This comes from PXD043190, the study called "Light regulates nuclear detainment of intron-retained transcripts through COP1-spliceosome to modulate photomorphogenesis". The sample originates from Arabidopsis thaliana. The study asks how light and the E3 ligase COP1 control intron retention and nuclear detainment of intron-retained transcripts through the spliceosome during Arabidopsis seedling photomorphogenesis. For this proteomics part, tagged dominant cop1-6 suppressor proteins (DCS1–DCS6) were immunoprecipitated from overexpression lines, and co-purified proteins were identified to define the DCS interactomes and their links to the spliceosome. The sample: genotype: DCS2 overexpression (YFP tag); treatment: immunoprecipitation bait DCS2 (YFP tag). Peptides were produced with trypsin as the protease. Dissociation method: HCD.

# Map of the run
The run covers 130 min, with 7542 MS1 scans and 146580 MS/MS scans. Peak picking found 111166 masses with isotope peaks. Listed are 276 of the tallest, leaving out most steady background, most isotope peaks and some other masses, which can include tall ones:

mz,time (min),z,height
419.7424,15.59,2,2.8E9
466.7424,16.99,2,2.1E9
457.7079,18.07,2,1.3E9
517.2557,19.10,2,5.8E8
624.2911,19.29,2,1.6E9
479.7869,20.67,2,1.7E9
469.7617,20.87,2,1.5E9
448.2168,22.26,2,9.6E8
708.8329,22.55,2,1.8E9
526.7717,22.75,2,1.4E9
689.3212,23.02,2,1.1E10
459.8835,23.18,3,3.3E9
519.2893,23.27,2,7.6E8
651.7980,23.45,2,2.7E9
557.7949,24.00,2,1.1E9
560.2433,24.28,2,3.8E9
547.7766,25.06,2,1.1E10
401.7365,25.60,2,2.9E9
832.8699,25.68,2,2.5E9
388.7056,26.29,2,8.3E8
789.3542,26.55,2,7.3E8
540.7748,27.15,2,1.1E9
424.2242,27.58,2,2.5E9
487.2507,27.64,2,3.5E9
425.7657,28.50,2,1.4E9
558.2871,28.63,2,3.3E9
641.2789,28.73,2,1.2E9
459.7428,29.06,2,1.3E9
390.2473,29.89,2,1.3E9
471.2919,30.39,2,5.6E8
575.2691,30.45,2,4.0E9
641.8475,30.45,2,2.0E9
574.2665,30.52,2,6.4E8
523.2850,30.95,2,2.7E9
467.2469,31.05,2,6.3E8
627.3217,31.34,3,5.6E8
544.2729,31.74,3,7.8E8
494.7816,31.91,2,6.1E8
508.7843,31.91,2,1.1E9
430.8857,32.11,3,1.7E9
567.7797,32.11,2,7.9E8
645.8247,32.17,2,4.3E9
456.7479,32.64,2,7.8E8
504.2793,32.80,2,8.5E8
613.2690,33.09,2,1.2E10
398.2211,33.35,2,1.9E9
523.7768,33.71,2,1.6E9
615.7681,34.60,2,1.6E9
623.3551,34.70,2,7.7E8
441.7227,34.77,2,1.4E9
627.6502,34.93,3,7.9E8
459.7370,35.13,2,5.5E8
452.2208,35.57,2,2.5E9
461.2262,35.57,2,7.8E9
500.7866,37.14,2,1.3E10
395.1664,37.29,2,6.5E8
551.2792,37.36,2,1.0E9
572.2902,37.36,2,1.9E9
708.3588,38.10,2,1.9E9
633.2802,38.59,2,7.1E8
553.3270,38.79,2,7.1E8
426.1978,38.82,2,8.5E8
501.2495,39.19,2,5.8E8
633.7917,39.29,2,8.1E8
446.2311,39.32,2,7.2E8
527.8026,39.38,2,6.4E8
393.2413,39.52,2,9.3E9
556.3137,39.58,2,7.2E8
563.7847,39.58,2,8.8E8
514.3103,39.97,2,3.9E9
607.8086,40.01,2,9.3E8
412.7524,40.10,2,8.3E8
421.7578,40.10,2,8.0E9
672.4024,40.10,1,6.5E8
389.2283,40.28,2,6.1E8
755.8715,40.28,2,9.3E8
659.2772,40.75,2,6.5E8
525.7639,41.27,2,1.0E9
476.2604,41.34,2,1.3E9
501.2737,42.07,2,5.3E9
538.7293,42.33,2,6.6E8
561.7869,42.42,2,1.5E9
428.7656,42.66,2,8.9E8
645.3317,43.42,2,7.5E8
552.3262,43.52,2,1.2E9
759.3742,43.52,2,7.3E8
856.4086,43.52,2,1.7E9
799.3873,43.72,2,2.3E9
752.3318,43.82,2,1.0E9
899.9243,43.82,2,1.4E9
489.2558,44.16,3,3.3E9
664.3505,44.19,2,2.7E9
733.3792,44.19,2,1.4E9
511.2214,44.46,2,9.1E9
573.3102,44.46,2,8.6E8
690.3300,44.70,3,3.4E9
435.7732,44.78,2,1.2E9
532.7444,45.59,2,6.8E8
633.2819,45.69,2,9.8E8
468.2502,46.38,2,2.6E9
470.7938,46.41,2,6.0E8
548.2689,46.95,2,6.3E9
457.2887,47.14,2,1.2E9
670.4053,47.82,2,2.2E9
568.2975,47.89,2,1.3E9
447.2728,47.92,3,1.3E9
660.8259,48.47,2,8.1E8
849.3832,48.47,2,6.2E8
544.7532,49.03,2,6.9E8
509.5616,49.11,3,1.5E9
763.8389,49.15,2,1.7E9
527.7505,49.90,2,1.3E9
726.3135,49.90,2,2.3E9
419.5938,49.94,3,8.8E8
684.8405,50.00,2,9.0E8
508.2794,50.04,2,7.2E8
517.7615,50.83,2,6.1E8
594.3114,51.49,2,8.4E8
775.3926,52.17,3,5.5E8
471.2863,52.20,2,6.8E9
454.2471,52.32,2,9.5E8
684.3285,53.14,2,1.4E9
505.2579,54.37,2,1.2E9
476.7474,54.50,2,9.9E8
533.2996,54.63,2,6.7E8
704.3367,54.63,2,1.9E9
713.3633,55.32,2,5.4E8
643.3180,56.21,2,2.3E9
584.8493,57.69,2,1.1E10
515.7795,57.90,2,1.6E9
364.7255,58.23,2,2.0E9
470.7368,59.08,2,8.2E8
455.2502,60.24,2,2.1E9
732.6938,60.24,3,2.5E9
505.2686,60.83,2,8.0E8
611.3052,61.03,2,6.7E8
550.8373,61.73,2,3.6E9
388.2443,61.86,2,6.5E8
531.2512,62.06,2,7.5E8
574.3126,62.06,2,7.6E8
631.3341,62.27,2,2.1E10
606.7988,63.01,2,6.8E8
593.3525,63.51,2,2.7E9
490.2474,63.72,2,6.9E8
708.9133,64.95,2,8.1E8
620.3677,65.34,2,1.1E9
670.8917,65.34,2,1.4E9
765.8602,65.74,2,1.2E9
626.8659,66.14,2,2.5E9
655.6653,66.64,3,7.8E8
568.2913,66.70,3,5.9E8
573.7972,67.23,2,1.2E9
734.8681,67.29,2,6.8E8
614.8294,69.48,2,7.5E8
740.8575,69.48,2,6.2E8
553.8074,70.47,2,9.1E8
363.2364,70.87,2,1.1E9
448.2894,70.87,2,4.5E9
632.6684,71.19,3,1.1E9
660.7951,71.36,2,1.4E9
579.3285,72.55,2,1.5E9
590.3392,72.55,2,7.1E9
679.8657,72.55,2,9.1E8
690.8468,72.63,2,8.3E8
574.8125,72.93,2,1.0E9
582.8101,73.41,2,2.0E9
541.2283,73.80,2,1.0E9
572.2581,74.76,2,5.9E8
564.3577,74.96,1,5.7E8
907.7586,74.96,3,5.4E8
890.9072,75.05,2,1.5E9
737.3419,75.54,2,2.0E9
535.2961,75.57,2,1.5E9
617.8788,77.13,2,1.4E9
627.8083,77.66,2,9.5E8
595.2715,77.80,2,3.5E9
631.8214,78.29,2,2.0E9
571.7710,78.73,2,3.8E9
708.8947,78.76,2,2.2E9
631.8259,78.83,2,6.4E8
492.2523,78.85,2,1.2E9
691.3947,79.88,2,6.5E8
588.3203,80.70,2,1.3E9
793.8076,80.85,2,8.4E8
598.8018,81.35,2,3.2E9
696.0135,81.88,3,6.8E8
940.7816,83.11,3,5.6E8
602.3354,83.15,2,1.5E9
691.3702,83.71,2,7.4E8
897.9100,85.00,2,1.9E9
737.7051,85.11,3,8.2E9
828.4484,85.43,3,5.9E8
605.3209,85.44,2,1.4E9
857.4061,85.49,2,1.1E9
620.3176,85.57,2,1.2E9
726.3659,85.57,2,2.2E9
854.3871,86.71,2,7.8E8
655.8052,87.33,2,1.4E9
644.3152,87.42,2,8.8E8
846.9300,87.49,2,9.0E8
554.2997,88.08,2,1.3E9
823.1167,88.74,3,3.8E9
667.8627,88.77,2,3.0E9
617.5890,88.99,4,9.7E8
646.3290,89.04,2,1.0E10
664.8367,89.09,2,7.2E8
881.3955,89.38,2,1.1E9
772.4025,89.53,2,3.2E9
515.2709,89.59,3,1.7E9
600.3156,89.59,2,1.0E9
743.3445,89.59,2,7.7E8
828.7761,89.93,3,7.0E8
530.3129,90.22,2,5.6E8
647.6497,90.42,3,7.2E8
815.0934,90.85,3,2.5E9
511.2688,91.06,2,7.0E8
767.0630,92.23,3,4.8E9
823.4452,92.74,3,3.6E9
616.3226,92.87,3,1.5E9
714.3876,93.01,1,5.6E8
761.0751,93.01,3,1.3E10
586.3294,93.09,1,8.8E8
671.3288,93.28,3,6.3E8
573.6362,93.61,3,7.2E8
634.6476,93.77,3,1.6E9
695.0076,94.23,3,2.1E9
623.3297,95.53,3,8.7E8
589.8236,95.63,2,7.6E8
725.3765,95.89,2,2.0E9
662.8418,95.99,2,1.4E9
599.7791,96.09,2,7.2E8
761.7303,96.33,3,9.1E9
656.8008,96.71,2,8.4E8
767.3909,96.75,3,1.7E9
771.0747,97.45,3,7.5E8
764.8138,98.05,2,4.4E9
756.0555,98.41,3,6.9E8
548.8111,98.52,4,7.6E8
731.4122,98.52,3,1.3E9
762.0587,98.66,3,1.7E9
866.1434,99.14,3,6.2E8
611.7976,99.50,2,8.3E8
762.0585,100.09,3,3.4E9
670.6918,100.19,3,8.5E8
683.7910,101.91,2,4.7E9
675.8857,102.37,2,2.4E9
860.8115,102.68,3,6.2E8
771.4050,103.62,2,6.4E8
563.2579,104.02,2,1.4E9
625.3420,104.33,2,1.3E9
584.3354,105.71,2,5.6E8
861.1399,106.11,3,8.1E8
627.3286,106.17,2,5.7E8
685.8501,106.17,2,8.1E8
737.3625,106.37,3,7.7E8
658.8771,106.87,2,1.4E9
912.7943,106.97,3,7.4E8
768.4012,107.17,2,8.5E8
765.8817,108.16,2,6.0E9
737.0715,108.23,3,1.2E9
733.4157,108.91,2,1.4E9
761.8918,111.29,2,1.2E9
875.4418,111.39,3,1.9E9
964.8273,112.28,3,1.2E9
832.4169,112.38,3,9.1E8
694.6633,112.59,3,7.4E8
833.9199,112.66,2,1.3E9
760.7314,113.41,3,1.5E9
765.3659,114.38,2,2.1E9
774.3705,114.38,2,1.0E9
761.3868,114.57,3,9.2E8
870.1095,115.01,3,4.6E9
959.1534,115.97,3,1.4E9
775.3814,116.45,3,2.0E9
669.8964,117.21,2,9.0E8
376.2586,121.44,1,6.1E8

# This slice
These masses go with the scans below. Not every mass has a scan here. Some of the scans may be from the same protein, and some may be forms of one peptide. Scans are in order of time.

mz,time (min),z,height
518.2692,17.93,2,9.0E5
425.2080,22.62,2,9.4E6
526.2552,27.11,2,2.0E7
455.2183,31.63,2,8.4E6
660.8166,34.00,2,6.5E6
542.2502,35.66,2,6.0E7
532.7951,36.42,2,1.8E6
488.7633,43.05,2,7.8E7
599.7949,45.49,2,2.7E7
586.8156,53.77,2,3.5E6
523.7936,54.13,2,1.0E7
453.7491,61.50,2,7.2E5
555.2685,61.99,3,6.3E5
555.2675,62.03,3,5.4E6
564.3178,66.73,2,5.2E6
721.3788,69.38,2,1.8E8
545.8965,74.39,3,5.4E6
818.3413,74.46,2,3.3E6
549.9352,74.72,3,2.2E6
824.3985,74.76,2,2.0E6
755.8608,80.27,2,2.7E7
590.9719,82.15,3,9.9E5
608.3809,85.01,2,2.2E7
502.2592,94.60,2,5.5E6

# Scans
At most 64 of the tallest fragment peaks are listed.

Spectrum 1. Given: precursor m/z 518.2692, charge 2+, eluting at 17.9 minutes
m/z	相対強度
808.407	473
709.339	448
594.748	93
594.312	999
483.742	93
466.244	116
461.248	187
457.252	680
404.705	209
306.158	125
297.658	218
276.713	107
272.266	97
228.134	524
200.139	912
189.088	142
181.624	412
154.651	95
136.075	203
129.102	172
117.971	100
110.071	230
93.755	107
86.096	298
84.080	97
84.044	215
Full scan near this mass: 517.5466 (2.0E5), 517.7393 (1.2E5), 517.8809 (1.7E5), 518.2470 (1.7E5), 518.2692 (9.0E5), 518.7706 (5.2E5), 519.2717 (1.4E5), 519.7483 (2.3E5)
Candidate sequences:
1. NLVDHPNAR: 99%
Peak annotations: 86.096 [L/I immonium], 110.071 [H immonium], 200.139 [a2], 228.134 [b2], 297.658 [y5²⁺], 404.705 [y7²⁺], 457.252 [y4], 461.248 [y8²⁺], 594.312 [y5], 709.339 [y6], 808.407 [y7]

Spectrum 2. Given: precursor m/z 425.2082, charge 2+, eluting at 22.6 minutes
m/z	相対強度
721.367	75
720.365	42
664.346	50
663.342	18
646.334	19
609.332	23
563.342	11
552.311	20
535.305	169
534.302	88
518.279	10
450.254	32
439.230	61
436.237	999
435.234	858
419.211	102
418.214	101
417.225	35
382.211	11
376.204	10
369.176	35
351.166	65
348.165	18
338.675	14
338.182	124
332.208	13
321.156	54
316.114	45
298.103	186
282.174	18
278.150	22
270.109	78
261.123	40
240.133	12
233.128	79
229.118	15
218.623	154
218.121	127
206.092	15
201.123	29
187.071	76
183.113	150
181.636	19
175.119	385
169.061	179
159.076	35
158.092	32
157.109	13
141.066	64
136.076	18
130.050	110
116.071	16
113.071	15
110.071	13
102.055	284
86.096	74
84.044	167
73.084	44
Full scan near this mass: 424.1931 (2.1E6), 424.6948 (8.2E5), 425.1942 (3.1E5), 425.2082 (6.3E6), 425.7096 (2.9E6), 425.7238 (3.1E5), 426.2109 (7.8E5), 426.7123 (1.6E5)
Candidate sequences:
1. EGEVPYR: 99%
Peak annotations: 84.044 [E-H2O immonium], 102.055 [a1], 136.076 [Y immonium], 157.109 [y1-H2O], 158.092 [y1-NH3], 159.076 [a2], 169.061 [b2-H2O], 175.119 [y1], 187.071 [b2], 201.123 [internal-EV-CO], 229.118 [internal-EV], 233.128 [internal-PY-CO], 261.123 [internal-PY], 298.103 [b3-H2O], 316.114 [b3], 321.156 [y2-NH3], 338.182 [y2], 417.225 [y3-H2O], 435.234 [y3], 534.302 [y4], 663.342 [y5], 720.365 [y6]

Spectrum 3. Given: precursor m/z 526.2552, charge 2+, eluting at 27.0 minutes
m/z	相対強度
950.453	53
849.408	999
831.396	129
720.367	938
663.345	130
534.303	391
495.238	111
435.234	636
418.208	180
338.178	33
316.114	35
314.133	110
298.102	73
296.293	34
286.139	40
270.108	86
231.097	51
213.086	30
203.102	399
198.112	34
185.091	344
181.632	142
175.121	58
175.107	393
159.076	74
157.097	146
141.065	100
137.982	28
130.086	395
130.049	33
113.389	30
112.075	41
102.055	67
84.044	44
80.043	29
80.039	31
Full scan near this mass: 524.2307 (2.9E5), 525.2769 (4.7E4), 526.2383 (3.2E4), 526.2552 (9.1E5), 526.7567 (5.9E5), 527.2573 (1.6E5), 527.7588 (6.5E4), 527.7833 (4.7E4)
Relative to scan 2, the neutral mass is about 202.09 Da heavier. Shared peaks include scan 2's y1, y2, y3, y4, y5 and y6.
Candidate sequences:
1. TTEGEVPYR: 99%
Peak annotations: 84.044 [E-H2O immonium], 102.055 [E immonium], 175.107 [a2], 175.121 [y1], 185.091 [b2-H2O], 203.102 [b2], 213.086 [internal-TE-H2O], 231.097 [internal-TE], 286.139 [internal-GEV], 298.102 [internal-EGE-H2O], 314.133 [b3-H2O], 316.114 [internal-EGE], 338.178 [y2], 418.208 [y3-NH3], 435.234 [y3], 534.303 [y4], 663.345 [y5], 720.367 [y6], 831.396 [y7-H2O], 849.408 [y7], 950.453 [y8]

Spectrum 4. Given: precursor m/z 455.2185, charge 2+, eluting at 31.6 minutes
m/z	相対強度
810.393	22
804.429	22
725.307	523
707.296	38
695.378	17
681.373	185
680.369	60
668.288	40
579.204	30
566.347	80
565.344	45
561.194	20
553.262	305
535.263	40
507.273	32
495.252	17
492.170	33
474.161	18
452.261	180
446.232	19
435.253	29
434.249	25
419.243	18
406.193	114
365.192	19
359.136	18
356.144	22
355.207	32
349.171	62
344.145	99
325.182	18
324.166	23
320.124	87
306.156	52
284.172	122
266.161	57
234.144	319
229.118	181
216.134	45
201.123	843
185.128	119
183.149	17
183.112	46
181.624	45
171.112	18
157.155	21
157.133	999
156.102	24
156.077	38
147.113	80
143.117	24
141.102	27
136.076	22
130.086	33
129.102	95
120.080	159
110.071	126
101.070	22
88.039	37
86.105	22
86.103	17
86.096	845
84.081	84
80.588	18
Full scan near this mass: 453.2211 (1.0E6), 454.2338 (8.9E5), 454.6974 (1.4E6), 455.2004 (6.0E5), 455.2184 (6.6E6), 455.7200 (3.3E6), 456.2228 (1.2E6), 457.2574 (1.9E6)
Candidate sequences:
1. AIGDFGDSK: 99%
Peak annotations: 84.081 [K-NH3 immonium], 86.096 [L/I immonium], 88.039 [D immonium], 120.080 [F immonium], 129.102 [y1-H2O], 130.086 [y1-NH3], 143.117 [internal-IG-CO], 147.113 [y1], 157.133 [a2], 171.112 [internal-IG], 185.128 [b2], 216.134 [y2-H2O], 234.144 [y2], 320.124 [internal-GDF], 349.171 [y3], 406.193 [y4], 553.262 [y5], 668.288 [y6], 707.296 [y7-H2O], 725.307 [y7]

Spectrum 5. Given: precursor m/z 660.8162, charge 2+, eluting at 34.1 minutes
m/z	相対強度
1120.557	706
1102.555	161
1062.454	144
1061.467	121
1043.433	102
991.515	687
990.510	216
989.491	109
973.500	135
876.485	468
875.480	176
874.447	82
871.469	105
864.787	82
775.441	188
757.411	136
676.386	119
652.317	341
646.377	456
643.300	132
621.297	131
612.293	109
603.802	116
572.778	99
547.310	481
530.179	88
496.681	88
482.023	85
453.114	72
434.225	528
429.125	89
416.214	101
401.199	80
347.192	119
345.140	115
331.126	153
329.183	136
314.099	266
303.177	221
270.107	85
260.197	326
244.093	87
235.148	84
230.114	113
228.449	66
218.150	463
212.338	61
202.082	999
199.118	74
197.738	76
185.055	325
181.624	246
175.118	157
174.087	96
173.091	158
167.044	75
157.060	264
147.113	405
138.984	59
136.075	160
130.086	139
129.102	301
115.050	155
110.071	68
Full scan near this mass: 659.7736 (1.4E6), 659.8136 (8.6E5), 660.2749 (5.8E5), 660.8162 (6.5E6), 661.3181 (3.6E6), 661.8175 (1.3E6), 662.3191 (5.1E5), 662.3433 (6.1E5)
Candidate sequences:
1. SNEDTQVLSEAK: 99%
Peak annotations: 129.102 [y1-H2O], 130.086 [y1-NH3], 147.113 [y1], 174.087 [a2], 185.055 [b2-NH3], 202.082 [b2], 218.150 [y2], 230.114 [internal-TQ], 244.093 [internal-NE], 314.099 [b3-NH3], 329.183 [y3-H2O], 331.126 [b3], 345.140 [internal-DTQ], 347.192 [y3], 416.214 [y4-H2O], 429.125 [b4-NH3], 434.225 [y4], 547.310 [y5], 646.377 [y6], 757.411 [y7-NH3], 875.480 [y8], 990.510 [y9]

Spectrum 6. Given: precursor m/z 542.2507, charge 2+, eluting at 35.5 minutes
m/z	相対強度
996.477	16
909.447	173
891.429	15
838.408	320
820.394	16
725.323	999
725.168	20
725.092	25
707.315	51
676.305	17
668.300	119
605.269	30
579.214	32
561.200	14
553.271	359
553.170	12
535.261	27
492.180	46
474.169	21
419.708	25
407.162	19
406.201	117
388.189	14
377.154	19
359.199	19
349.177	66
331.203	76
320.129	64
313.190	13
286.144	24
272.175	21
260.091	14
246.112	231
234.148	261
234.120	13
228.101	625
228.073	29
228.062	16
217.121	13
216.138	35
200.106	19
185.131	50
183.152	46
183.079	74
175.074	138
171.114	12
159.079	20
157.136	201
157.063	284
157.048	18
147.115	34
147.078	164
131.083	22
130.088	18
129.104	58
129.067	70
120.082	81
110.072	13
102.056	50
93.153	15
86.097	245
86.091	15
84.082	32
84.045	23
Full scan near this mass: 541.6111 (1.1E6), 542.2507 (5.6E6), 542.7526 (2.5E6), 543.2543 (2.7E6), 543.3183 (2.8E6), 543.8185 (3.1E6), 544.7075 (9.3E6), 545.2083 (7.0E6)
Compared with scan 4, this peptide measures about 174.06 Da heavier. Recurring here: scan 4's y1, y2, y3, y4, y5, y6 and y7. Shifted by that mass: scan 4's b2 to 359.199 (b4 here).
Candidate sequences:
1. SSAIGDFGDSK: 99%
Peak annotations: 84.082 [K-NH3 immonium], 86.097 [L/I immonium], 120.082 [F immonium], 129.104 [y1-H2O], 130.088 [y1-NH3], 131.083 [internal-SA-CO], 147.078 [a2], 147.115 [y1], 157.063 [b2-H2O], 157.136 [internal-AI-CO], 159.079 [internal-SA], 171.114 [internal-IG], 175.074 [b2], 185.131 [internal-AI], 216.138 [y2-H2O], 217.121 [y2-NH3], 228.101 [b3-H2O], 234.148 [y2], 246.112 [b3], 260.091 [internal-GDS], 286.144 [internal-IGD], 320.129 [internal-GDF], 331.203 [a4], 349.177 [y3], 359.199 [b4], 377.154 [internal-GDFG], 388.189 [y4-H2O], 406.201 [y4], 407.162 [internal-FGDS], 419.708 [y8²⁺], 535.261 [y5-H2O], 553.271 [y5], 668.300 [y6], 707.315 [y7-H2O], 725.323 [y7], 820.394 [y8-H2O], 838.408 [y8], 891.429 [y9-H2O], 909.447 [y9], 996.477 [y10]

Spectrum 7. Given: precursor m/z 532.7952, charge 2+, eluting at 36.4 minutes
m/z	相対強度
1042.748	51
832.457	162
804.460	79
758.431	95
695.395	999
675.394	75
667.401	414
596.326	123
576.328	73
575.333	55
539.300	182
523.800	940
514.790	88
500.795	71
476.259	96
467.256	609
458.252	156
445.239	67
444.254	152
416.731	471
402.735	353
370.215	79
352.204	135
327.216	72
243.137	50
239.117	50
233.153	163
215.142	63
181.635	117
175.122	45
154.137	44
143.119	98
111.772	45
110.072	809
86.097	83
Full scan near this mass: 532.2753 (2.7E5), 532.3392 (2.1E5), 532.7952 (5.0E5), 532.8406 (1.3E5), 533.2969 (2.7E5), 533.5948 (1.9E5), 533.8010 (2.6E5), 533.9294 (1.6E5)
Candidate sequences:
1. GIRPDGVHTL: 99%
Peak annotations: 86.097 [L/I immonium], 110.072 [H immonium], 143.119 [a2], 215.142 [y2-H2O], 233.153 [y2], 239.117 [internal-HT], 327.216 [b3], 352.204 [y3-H2O], 370.215 [y3], 416.731 [b8²⁺], 458.252 [b9-H2O²⁺], 467.256 [b9²⁺], 523.800 [prec-H2O²⁺], 539.300 [b5], 596.326 [b6], 667.401 [a7], 695.395 [b7], 804.460 [a8], 832.457 [b8]

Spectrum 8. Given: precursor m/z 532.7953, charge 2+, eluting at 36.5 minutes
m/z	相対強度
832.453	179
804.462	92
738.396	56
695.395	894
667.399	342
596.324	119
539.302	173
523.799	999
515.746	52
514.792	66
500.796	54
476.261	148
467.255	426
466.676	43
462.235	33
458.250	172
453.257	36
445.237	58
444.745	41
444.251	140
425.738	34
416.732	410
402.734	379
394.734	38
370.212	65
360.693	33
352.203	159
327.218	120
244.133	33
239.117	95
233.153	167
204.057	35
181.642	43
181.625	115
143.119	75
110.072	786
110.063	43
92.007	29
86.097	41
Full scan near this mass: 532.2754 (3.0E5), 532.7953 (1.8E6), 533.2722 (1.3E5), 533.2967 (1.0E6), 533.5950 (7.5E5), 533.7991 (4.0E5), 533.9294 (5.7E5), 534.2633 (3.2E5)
Same precursor as scan 7 and at about the same time. The peaks in common include scan 7's b5, b6, b7, b8, b8²⁺, b9²⁺, y2 and y3.
Candidate sequences:
1. GIRPDGVHTL: 99%
Peak annotations: 86.097 [L/I immonium], 110.072 [H immonium], 143.119 [a2], 233.153 [y2], 239.117 [internal-HT], 327.218 [b3], 352.203 [y3-H2O], 360.693 [y7-H2O²⁺], 370.212 [y3], 416.732 [b8²⁺], 458.250 [b9-H2O²⁺], 467.255 [b9²⁺], 523.799 [prec-H2O²⁺], 539.302 [b5], 596.324 [b6], 667.399 [a7], 695.395 [b7], 738.396 [y7], 804.462 [a8], 832.453 [b8]

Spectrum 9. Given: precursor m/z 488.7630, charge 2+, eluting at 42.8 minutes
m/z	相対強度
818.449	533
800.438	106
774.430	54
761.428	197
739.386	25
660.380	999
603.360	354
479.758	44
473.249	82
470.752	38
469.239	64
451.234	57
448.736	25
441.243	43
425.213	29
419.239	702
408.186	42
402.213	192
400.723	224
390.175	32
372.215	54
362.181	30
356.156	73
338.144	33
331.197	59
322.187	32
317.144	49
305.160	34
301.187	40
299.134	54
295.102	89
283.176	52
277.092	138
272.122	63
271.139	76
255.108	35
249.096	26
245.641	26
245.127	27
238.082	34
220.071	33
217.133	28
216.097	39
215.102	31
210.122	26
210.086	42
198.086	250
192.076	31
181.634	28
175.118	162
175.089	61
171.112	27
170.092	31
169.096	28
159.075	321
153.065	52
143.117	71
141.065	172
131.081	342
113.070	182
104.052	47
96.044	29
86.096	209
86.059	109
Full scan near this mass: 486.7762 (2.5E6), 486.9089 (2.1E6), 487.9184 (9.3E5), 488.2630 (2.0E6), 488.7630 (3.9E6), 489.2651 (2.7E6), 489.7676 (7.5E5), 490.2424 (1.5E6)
Candidate sequences:
1. GTGTGIAPFR: 99%
Peak annotations: 86.096 [L/I immonium], 131.081 [a2], 141.065 [b2-H2O], 143.117 [internal-GI-CO], 159.075 [b2], 169.096 [internal-AP], 171.112 [internal-GI], 175.118 [y1], 198.086 [b3-H2O], 216.097 [b3], 217.133 [internal-PF-CO], 245.127 [internal-PF], 299.134 [b4-H2O], 305.160 [y2-NH3], 317.144 [b4], 322.187 [y2], 356.156 [b5-H2O], 372.215 [y7-H2O²⁺], 400.723 [y8-H2O²⁺], 402.213 [y3-NH3], 419.239 [y3], 469.239 [b6-H2O], 473.249 [y4-NH3], 479.758 [prec-H2O²⁺], 603.360 [y5], 660.380 [y6], 761.428 [y7], 800.438 [y8-H2O], 818.449 [y8]

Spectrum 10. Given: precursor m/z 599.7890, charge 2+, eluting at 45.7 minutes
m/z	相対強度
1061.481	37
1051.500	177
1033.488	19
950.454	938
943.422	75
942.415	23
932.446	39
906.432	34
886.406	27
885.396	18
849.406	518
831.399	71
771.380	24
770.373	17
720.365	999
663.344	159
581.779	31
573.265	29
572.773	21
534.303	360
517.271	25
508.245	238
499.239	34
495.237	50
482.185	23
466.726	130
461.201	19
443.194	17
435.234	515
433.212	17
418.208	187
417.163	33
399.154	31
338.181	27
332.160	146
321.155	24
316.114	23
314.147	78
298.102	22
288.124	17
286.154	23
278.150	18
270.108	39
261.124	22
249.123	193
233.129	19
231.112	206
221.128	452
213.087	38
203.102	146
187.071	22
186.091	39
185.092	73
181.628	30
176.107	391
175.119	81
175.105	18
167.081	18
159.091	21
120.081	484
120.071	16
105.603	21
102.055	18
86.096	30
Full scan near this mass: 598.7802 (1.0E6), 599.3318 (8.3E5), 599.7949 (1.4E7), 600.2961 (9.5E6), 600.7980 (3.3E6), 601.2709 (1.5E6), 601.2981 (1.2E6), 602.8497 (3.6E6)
Relative to scan 3, this peptide measures about 147.07 Da heavier. Shared peaks include scan 3's y1, y2, y3, y4, y5, y6, y7 and y8.
Candidate sequences:
1. FTTEGEVPYR: 99%
Peak annotations: 102.055 [E immonium], 120.081 [F immonium], 175.119 [y1], 185.092 [internal-TT-H2O], 187.071 [internal-EG], 203.102 [internal-TT], 221.128 [a2], 231.112 [b2-H2O], 233.129 [internal-PY-CO], 249.123 [b2], 261.124 [internal-PY], 298.102 [internal-EGE-H2O], 316.114 [internal-EGE], 321.155 [y2-NH3], 332.160 [b3-H2O], 338.181 [y2], 417.163 [internal-TEGE], 418.208 [y3-NH3], 435.234 [y3], 461.201 [b4-H2O], 466.726 [y8-H2O²⁺], 517.271 [y4-NH3], 534.303 [y4], 663.344 [y5], 720.365 [y6], 831.399 [y7-H2O], 849.406 [y7], 932.446 [y8-H2O], 950.454 [y8], 1033.488 [y9-H2O], 1051.500 [y9]

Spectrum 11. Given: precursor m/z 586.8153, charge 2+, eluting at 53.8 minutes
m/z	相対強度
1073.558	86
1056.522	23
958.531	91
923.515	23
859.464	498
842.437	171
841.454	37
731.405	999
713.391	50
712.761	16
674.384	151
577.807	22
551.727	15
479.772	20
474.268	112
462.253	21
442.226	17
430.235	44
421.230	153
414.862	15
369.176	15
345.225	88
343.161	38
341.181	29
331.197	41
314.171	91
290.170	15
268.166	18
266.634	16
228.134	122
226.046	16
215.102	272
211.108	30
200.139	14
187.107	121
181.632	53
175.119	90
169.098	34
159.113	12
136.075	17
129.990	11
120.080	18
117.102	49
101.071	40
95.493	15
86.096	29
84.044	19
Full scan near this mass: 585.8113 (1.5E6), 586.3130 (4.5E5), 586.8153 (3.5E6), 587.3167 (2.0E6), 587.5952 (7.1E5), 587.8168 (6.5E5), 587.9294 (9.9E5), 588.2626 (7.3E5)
Candidate sequences:
1. VDVQGSIEAVR: 99%
Peak annotations: 84.044 [E-H2O immonium], 86.096 [L/I immonium], 101.071 [Q immonium], 175.119 [y1], 187.107 [a2], 200.139 [internal-VQ-CO], 215.102 [b2], 228.134 [internal-VQ], 314.171 [b3], 343.161 [internal-DVQ], 345.225 [y3], 421.230 [y8-H2O²⁺], 430.235 [y8²⁺], 442.226 [b4], 474.268 [y4], 479.772 [y9²⁺], 577.807 [prec-H2O²⁺], 674.384 [y6], 713.391 [y7-H2O], 731.405 [y7], 841.454 [y8-H2O], 842.437 [y8-NH3], 859.464 [y8], 958.531 [y9], 1073.558 [y10]

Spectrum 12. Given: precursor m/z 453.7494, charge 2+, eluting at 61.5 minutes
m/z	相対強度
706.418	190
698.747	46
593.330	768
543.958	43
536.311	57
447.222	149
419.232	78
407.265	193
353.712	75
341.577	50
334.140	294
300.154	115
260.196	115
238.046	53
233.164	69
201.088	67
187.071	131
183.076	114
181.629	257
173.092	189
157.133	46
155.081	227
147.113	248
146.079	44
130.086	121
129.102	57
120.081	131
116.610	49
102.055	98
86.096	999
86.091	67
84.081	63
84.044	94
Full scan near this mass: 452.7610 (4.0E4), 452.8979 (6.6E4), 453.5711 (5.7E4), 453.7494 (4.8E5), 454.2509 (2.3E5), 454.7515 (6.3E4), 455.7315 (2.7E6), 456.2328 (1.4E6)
Candidate sequences:
1. EALGEFIK: 99%
Peak annotations: 84.044 [E-H2O immonium], 84.081 [K-NH3 immonium], 86.096 [L/I immonium], 102.055 [a1], 120.081 [F immonium], 129.102 [y1-H2O], 130.086 [y1-NH3], 147.113 [y1], 173.092 [a2], 183.076 [b2-H2O], 187.071 [internal-GE], 201.088 [b2], 260.196 [y2], 300.154 [internal-LGE], 334.140 [internal-GEF], 353.712 [y6²⁺], 407.265 [y3], 447.222 [internal-LGEF], 536.311 [y4], 593.330 [y5], 706.418 [y6]

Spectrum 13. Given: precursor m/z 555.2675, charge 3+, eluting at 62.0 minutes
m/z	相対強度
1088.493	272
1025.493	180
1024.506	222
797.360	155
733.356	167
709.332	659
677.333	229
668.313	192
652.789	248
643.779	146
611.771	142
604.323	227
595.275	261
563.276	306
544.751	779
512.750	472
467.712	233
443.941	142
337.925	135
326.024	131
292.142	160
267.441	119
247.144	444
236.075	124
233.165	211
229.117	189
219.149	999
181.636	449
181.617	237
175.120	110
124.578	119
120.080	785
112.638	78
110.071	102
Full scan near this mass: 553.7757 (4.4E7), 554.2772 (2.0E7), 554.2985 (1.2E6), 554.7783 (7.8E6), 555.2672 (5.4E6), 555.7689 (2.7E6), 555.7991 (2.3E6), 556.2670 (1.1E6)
Candidate sequences:
1. VFLDTPGHEAFGAM[+15.9949]R: 99%
Peak annotations: 110.071 [H immonium], 120.080 [F immonium], 175.120 [y1], 219.149 [a2], 229.117 [internal-LD], 247.144 [b2], 292.142 [internal-PGH], 467.712 [y8²⁺], 512.750 [y10-CH4SO²⁺], 544.751 [y10²⁺], 563.276 [y11-CH4SO²⁺], 595.275 [y11²⁺], 604.323 [y6-CH4SO], 643.779 [y12-H2O²⁺], 652.789 [y12²⁺], 668.313 [y6], 677.333 [y13-CH4SO²⁺], 709.332 [y13²⁺], 797.360 [y7], 1088.493 [y10]

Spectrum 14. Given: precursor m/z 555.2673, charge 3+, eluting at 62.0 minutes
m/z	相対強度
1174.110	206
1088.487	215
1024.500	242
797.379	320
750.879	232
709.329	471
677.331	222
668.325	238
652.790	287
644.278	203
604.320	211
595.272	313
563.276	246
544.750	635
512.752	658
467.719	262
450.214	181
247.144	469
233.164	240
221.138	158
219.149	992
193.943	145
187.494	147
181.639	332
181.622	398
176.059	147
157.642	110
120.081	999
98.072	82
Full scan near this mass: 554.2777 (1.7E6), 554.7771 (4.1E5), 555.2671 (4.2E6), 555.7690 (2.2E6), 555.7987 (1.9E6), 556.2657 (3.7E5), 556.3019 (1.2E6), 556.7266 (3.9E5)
Same precursor as scan 13 and at about the same time. Shared peaks include scan 13's b2, y6, y8²⁺, y10, y10²⁺, y11²⁺, y12²⁺ and y13²⁺.
Candidate sequences:
1. VFLDTPGHEAFGAM[+15.9949]R: 99%
Peak annotations: 120.081 [F immonium], 219.149 [a2], 247.144 [b2], 450.214 [y4], 467.719 [y8²⁺], 512.752 [y10-CH4SO²⁺], 544.750 [y10²⁺], 563.276 [y11-CH4SO²⁺], 595.272 [y11²⁺], 604.320 [y6-CH4SO], 644.278 [y12-NH3²⁺], 652.790 [y12²⁺], 668.325 [y6], 677.331 [y13-CH4SO²⁺], 709.329 [y13²⁺], 1024.500 [y10-CH4SO], 1088.487 [y10]

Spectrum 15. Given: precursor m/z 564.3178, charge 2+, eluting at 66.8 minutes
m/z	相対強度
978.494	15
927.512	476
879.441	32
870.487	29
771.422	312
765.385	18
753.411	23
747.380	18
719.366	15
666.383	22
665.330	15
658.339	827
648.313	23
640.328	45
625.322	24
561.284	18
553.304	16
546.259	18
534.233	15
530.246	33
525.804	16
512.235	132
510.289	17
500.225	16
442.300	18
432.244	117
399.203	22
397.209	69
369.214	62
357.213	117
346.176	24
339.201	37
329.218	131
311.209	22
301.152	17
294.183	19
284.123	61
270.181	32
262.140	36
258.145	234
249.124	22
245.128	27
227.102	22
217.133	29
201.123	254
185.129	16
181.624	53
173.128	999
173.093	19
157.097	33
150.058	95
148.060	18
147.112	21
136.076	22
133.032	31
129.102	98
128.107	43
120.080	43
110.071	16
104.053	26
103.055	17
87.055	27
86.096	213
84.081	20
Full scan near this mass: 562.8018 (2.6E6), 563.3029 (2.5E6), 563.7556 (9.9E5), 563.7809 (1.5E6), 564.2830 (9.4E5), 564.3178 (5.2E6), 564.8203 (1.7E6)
Candidate sequences:
1. SIGVIPEGIDK: 99%
Peak annotations: 84.081 [K-NH3 immonium], 86.096 [L/I immonium], 129.102 [y1-H2O], 147.112 [y1], 157.097 [internal-GV], 173.128 [a2], 201.123 [b2], 227.102 [internal-PE], 258.145 [b3], 262.140 [y2], 270.181 [internal-IGV], 284.123 [internal-PEG], 329.218 [a4], 339.201 [b4-H2O], 357.213 [b4], 397.209 [internal-IPEG], 432.244 [y4], 512.235 [internal-PEGID], 561.284 [y5], 640.328 [y6-H2O], 658.339 [y6], 753.411 [b8], 771.422 [y7], 870.487 [y8], 927.512 [y9]

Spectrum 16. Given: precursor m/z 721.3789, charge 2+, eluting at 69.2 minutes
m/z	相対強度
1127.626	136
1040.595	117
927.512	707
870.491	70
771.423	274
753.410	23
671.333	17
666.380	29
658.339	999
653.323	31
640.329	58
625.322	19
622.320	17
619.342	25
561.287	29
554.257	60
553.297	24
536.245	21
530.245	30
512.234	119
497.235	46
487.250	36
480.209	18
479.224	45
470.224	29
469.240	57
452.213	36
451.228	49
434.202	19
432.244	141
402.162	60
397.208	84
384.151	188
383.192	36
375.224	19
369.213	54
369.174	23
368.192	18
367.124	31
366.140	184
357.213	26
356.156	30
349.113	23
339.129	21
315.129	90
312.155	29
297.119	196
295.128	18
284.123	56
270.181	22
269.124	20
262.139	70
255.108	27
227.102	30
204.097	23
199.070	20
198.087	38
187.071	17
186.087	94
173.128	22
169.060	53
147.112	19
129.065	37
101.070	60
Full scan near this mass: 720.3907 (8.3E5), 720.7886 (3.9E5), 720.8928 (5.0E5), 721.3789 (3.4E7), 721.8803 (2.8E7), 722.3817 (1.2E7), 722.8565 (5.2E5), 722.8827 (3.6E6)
Relative to scan 15, the neutral mass is about 314.12 Da heavier. Recurring here: that scan's y1, y2, y4, y5, y6, y7, y8 and y9. Shifted by that mass: that scan's b4 to 671.333 (b7 here).
Candidate sequences:
1. EGQSIGVIPEGIDK: 99%
Peak annotations: 101.070 [Q immonium], 147.112 [y1], 169.060 [b2-H2O], 186.087 [internal-GQ], 187.071 [b2], 227.102 [internal-PE], 262.139 [y2], 270.181 [internal-IGV], 284.123 [internal-PEG], 297.119 [b3-H2O], 315.129 [b3], 357.213 [y3-H2O], 375.224 [y3], 384.151 [b4-H2O], 397.208 [internal-IPEG], 402.162 [b4], 432.244 [y4], 497.235 [b5-H2O], 512.234 [internal-PEGID], 554.257 [b6-H2O], 561.287 [y5], 619.342 [y12-H2O²⁺], 640.329 [y6-H2O], 653.323 [b7-H2O], 658.339 [y6], 671.333 [b7], 753.410 [y7-H2O], 771.423 [y7], 870.491 [y8], 927.512 [y9], 1040.595 [y10], 1127.626 [y11]

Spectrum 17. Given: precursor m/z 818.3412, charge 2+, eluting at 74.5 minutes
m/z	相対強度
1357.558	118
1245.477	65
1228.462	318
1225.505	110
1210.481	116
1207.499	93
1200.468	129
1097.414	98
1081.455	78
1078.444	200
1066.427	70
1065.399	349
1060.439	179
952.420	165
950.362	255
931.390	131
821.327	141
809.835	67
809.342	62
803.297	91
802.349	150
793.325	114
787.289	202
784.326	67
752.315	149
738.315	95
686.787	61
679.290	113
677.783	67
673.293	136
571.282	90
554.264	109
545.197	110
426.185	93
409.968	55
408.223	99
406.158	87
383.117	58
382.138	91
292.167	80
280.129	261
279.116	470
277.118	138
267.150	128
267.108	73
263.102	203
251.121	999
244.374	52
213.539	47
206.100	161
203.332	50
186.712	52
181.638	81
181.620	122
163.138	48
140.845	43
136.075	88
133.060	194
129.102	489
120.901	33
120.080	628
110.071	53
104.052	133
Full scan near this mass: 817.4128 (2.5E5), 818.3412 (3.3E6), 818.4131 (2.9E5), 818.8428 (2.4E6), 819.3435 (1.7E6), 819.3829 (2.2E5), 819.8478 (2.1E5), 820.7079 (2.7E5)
Candidate sequences:
1. MFFEEHEDYKFN: 99%
Peak annotations: 104.052 [M immonium], 110.071 [H immonium], 120.080 [F immonium], 133.060 [y1], 136.075 [Y immonium], 251.121 [a2], 263.102 [y2-NH3], 267.108 [internal-EH], 277.118 [internal-FE], 279.116 [b2], 280.129 [y2], 292.167 [internal-YK], 382.138 [internal-HED], 406.158 [internal-FEE], 408.223 [y3], 426.185 [b3], 545.197 [internal-HEDY], 554.264 [y4-NH3], 571.282 [y4], 679.290 [y10²⁺], 752.315 [b11²⁺], 809.342 [prec-H2O²⁺], 809.835 [prec-NH3²⁺], 821.327 [b6], 950.362 [b7], 952.420 [y7], 1065.399 [b8], 1081.455 [y8], 1200.468 [a9], 1210.481 [y9], 1228.462 [b9], 1357.558 [y10]

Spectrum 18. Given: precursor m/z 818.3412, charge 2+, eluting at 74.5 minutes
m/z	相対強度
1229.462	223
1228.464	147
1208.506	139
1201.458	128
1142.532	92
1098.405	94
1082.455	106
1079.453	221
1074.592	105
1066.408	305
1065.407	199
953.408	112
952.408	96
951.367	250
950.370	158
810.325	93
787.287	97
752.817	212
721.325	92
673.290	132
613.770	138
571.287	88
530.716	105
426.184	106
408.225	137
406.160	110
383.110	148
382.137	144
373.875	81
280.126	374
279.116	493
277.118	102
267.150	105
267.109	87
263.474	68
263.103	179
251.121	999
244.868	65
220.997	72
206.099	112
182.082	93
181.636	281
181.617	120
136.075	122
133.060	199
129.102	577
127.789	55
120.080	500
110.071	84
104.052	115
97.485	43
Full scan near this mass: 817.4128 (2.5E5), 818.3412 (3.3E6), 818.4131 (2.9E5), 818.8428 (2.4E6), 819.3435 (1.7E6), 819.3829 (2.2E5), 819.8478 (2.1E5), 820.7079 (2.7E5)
The same precursor as scan 17 and at about the same time. Shared peaks include scan 17's b7, b8, b9, y1, y2, y3, y4 and y7.
Candidate sequences:
1. MFFEEHEDYKFN: 99%
Peak annotations: 104.052 [M immonium], 110.071 [H immonium], 120.080 [F immonium], 133.060 [y1], 136.075 [Y immonium], 251.121 [a2], 263.103 [y2-NH3], 267.109 [internal-EH], 277.118 [internal-FE], 279.116 [b2], 280.126 [y2], 382.137 [internal-HED], 406.160 [internal-FEE], 408.225 [y3], 426.184 [b3], 571.287 [y4], 752.817 [y11²⁺], 950.370 [b7], 952.408 [y7], 953.408 [y7+i], 1065.407 [b8], 1228.464 [b9], 1229.462 [b9+i]

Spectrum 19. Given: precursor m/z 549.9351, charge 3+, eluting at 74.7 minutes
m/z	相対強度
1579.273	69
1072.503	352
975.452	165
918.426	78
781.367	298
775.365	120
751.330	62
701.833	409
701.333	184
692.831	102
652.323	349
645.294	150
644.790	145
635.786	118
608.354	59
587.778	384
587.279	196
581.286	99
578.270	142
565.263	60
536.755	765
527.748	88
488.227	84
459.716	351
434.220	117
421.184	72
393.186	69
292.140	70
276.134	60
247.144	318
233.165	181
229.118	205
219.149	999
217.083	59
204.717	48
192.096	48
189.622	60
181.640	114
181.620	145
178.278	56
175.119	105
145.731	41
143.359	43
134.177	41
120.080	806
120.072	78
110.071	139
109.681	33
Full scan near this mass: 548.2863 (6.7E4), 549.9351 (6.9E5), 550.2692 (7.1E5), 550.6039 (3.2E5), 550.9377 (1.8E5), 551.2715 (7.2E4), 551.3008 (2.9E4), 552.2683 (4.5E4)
Compared with scan 14, the neutral mass is about 16.00 Da lighter. The peaks in common include scan 14's b2. Moved by the same mass, divided by the ion's charge: that scan's y4 to 434.220, y6 to 652.323, y8²⁺ to 459.716, y10 to 1072.503, y10²⁺ to 536.755.
Candidate sequences:
1. VFLDTPGHEAFGAMR: 99%
Peak annotations: 110.071 [H immonium], 120.080 [F immonium], 175.119 [y1], 217.083 [internal-DT], 219.149 [a2], 229.118 [internal-LD], 247.144 [b2], 276.134 [internal-AFG], 292.140 [internal-PGH], 393.186 [internal-TPGH], 421.184 [internal-PGHE], 434.220 [y4], 459.716 [y8²⁺], 488.227 [y9²⁺], 527.748 [y10-H2O²⁺], 536.755 [y10²⁺], 578.270 [y11-H2O²⁺], 581.286 [y5], 587.279 [y11²⁺], 635.786 [y12-H2O²⁺], 644.790 [y12²⁺], 645.294 [y12²⁺+i], 652.323 [y6], 701.333 [y13²⁺], 781.367 [y7], 918.426 [y8], 975.452 [y9], 1072.503 [y10]

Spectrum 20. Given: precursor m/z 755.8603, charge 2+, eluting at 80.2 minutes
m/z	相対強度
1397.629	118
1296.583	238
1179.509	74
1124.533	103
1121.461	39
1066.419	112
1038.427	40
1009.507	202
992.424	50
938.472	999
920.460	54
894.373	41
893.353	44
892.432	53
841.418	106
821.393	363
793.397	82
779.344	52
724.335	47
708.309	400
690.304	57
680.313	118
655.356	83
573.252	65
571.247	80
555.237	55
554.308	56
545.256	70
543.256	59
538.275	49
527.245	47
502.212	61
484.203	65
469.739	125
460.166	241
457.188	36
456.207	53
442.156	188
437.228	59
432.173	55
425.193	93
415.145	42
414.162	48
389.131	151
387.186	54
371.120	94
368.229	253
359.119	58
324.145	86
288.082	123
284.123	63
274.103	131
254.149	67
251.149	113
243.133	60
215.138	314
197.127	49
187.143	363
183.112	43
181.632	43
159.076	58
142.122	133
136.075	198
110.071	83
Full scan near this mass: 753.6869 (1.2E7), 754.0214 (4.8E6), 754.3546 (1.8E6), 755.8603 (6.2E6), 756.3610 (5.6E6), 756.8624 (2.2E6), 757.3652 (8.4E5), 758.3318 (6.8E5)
Candidate sequences:
1. ITGDDAPGETWHIV: 99%
Peak annotations: 110.071 [H immonium], 159.076 [internal-TG], 187.143 [a2], 197.127 [b2-H2O], 215.138 [b2], 251.149 [internal-HI], 254.149 [b3-H2O], 274.103 [internal-TGD], 284.123 [internal-DAP], 288.082 [internal-GDD], 324.145 [internal-WH], 359.119 [internal-GDDA], 368.229 [y3], 387.186 [b4], 389.131 [internal-TGDD], 425.193 [internal-TWH], 437.228 [internal-WHI], 469.739 [y8²⁺], 484.203 [b5-H2O], 502.212 [b5], 538.275 [internal-TWHI], 545.256 [a6], 554.308 [y4], 555.237 [b6-H2O], 571.247 [internal-PGETW], 573.252 [b6], 655.356 [y5], 708.309 [internal-PGETWH], 841.418 [y7], 920.460 [y8-H2O], 938.472 [y8], 1009.507 [y9], 1124.533 [y10], 1296.583 [y12], 1397.629 [y13]

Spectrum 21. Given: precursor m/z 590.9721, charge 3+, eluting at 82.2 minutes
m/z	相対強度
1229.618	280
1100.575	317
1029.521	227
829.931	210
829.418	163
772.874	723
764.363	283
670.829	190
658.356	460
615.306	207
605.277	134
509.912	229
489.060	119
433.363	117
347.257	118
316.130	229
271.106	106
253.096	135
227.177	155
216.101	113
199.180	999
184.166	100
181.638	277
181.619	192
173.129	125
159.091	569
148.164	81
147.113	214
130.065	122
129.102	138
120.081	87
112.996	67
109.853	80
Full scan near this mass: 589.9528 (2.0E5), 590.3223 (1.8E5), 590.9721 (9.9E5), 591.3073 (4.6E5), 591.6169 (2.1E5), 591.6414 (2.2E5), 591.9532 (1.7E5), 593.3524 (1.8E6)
Candidate sequences:
1. LLWEEAENKPEWVK: 99%
Peak annotations: 129.102 [y1-H2O], 147.113 [y1], 159.091 [W immonium], 199.180 [a2], 227.177 [b2], 316.130 [internal-WE], 615.306 [y10²⁺], 658.356 [y5], 670.829 [y11-H2O²⁺], 764.363 [y12-NH3²⁺], 772.874 [y12²⁺], 829.418 [y13²⁺], 1029.521 [y8], 1100.575 [y9], 1229.618 [y10]

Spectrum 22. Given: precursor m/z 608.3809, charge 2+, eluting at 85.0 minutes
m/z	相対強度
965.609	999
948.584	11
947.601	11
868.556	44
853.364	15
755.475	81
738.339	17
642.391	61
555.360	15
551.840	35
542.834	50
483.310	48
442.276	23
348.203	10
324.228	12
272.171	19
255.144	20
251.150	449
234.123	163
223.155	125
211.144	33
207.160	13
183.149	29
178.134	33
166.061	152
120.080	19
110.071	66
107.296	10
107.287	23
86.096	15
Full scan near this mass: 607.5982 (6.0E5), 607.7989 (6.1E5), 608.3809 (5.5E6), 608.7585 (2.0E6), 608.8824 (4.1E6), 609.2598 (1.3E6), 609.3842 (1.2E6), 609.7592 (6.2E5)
Candidate sequences:
1. LHTVAPLLVPR: 90%
Peak annotations: 86.096 [L/I immonium], 110.071 [H immonium], 183.149 [internal-PL-CO], 211.144 [internal-PL], 223.155 [a2], 251.150 [b2], 255.144 [y2-NH3], 272.171 [y2], 324.228 [internal-PLL], 483.310 [y9²⁺], 542.834 [y10-H2O²⁺], 551.840 [y10²⁺], 947.601 [y9-H2O], 948.584 [y9-NH3], 965.609 [y9]

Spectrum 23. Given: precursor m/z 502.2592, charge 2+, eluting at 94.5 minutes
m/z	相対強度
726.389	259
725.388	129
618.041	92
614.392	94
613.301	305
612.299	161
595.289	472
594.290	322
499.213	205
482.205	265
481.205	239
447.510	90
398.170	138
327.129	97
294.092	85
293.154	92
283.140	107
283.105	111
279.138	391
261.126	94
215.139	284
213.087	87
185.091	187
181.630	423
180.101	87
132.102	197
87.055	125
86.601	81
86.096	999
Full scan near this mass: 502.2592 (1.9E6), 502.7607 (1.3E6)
Candidate sequences:
1. DPNATIIM[+15.9949]L: 99%
Peak annotations: 86.096 [L/I immonium], 87.055 [N immonium], 132.102 [y1], 185.091 [a2], 213.087 [b2], 215.139 [y2-CH4SO], 261.126 [y2-H2O], 279.138 [y2], 283.140 [internal-PNA], 327.129 [b3], 398.170 [b4], 481.205 [b5-H2O], 499.213 [b5], 594.290 [b6-H2O], 612.299 [b6], 725.388 [b7]

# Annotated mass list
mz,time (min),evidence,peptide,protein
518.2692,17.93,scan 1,NLVDHPNAR,Eukaryotic translation initiation factor 3 subunit M (Q9LF21)
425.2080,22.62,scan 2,EGEVPYR,LFNR1
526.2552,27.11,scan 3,TTEGEVPYR,LFNR1
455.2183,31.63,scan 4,AIGDFGDSK,LFNR1
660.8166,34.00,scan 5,SNEDTQVLSEAK,Eukaryotic translation initiation factor 3 subunit M (Q9LF21)
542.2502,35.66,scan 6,SSAIGDFGDSK,LFNR1
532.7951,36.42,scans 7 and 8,GIRPDGVHTL,At1g17220
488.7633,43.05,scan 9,GTGTGIAPFR,LFNR1
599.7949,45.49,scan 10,FTTEGEVPYR,LFNR1
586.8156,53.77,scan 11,VDVQGSIEAVR,At1g17220
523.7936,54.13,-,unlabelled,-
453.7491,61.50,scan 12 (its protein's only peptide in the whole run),EALGEFIK,ATXR2 (rests on one peptide)
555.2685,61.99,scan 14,VFLDTPGHEAFGAM[+15.9949]R,At1g17220
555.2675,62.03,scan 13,VFLDTPGHEAFGAM[+15.9949]R,At1g17220
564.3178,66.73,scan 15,SIGVIPEGIDK,LFNR1
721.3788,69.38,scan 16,EGQSIGVIPEGIDK,LFNR1
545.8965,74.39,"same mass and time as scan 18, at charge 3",MFFEEHEDYKFN,LFNR1
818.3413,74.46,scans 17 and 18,MFFEEHEDYKFN,LFNR1
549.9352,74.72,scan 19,VFLDTPGHEAFGAMR,At1g17220
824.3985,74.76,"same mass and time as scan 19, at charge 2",VFLDTPGHEAFGAMR,At1g17220
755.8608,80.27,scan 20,ITGDDAPGETWHIV,LFNR1
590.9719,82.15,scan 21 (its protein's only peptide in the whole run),LLWEEAENKPEWVK,IRX14 (rests on one peptide)
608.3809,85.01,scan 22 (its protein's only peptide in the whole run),LHTVAPLLVPR,Cytochrome P450 (A0A654G845) (rests on one peptide)
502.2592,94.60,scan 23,DPNATIIM[+15.9949]L,LFNR1

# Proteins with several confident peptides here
- Scans 1 and 5: 2 peptides of Eukaryotic translation initiation factor 3 subunit M (At5g15610, Q9LF21). These scans cover residues 127-135 and 209-220 of its 442 residues.
- Scans 2, 3, 4, 6, 9, 10, 15, 16, 17, 18, 20 and 23: 11 peptides of Ferredoxin--NADP reductase, leaf isozyme 1, chloroplastic (LFNR1, Q9FKW6). These scans cover residues 94-131, 145-155, 206-224 and 230-241 of its 360 residues.
- Scans 7, 8, 11, 13, 14 and 19: 3 peptides of Translation initiation factor IF-2, chloroplastic (At1g17220, Q9SHI1). These scans cover residues 446-455, 555-569 and 817-827 of its 1026 residues.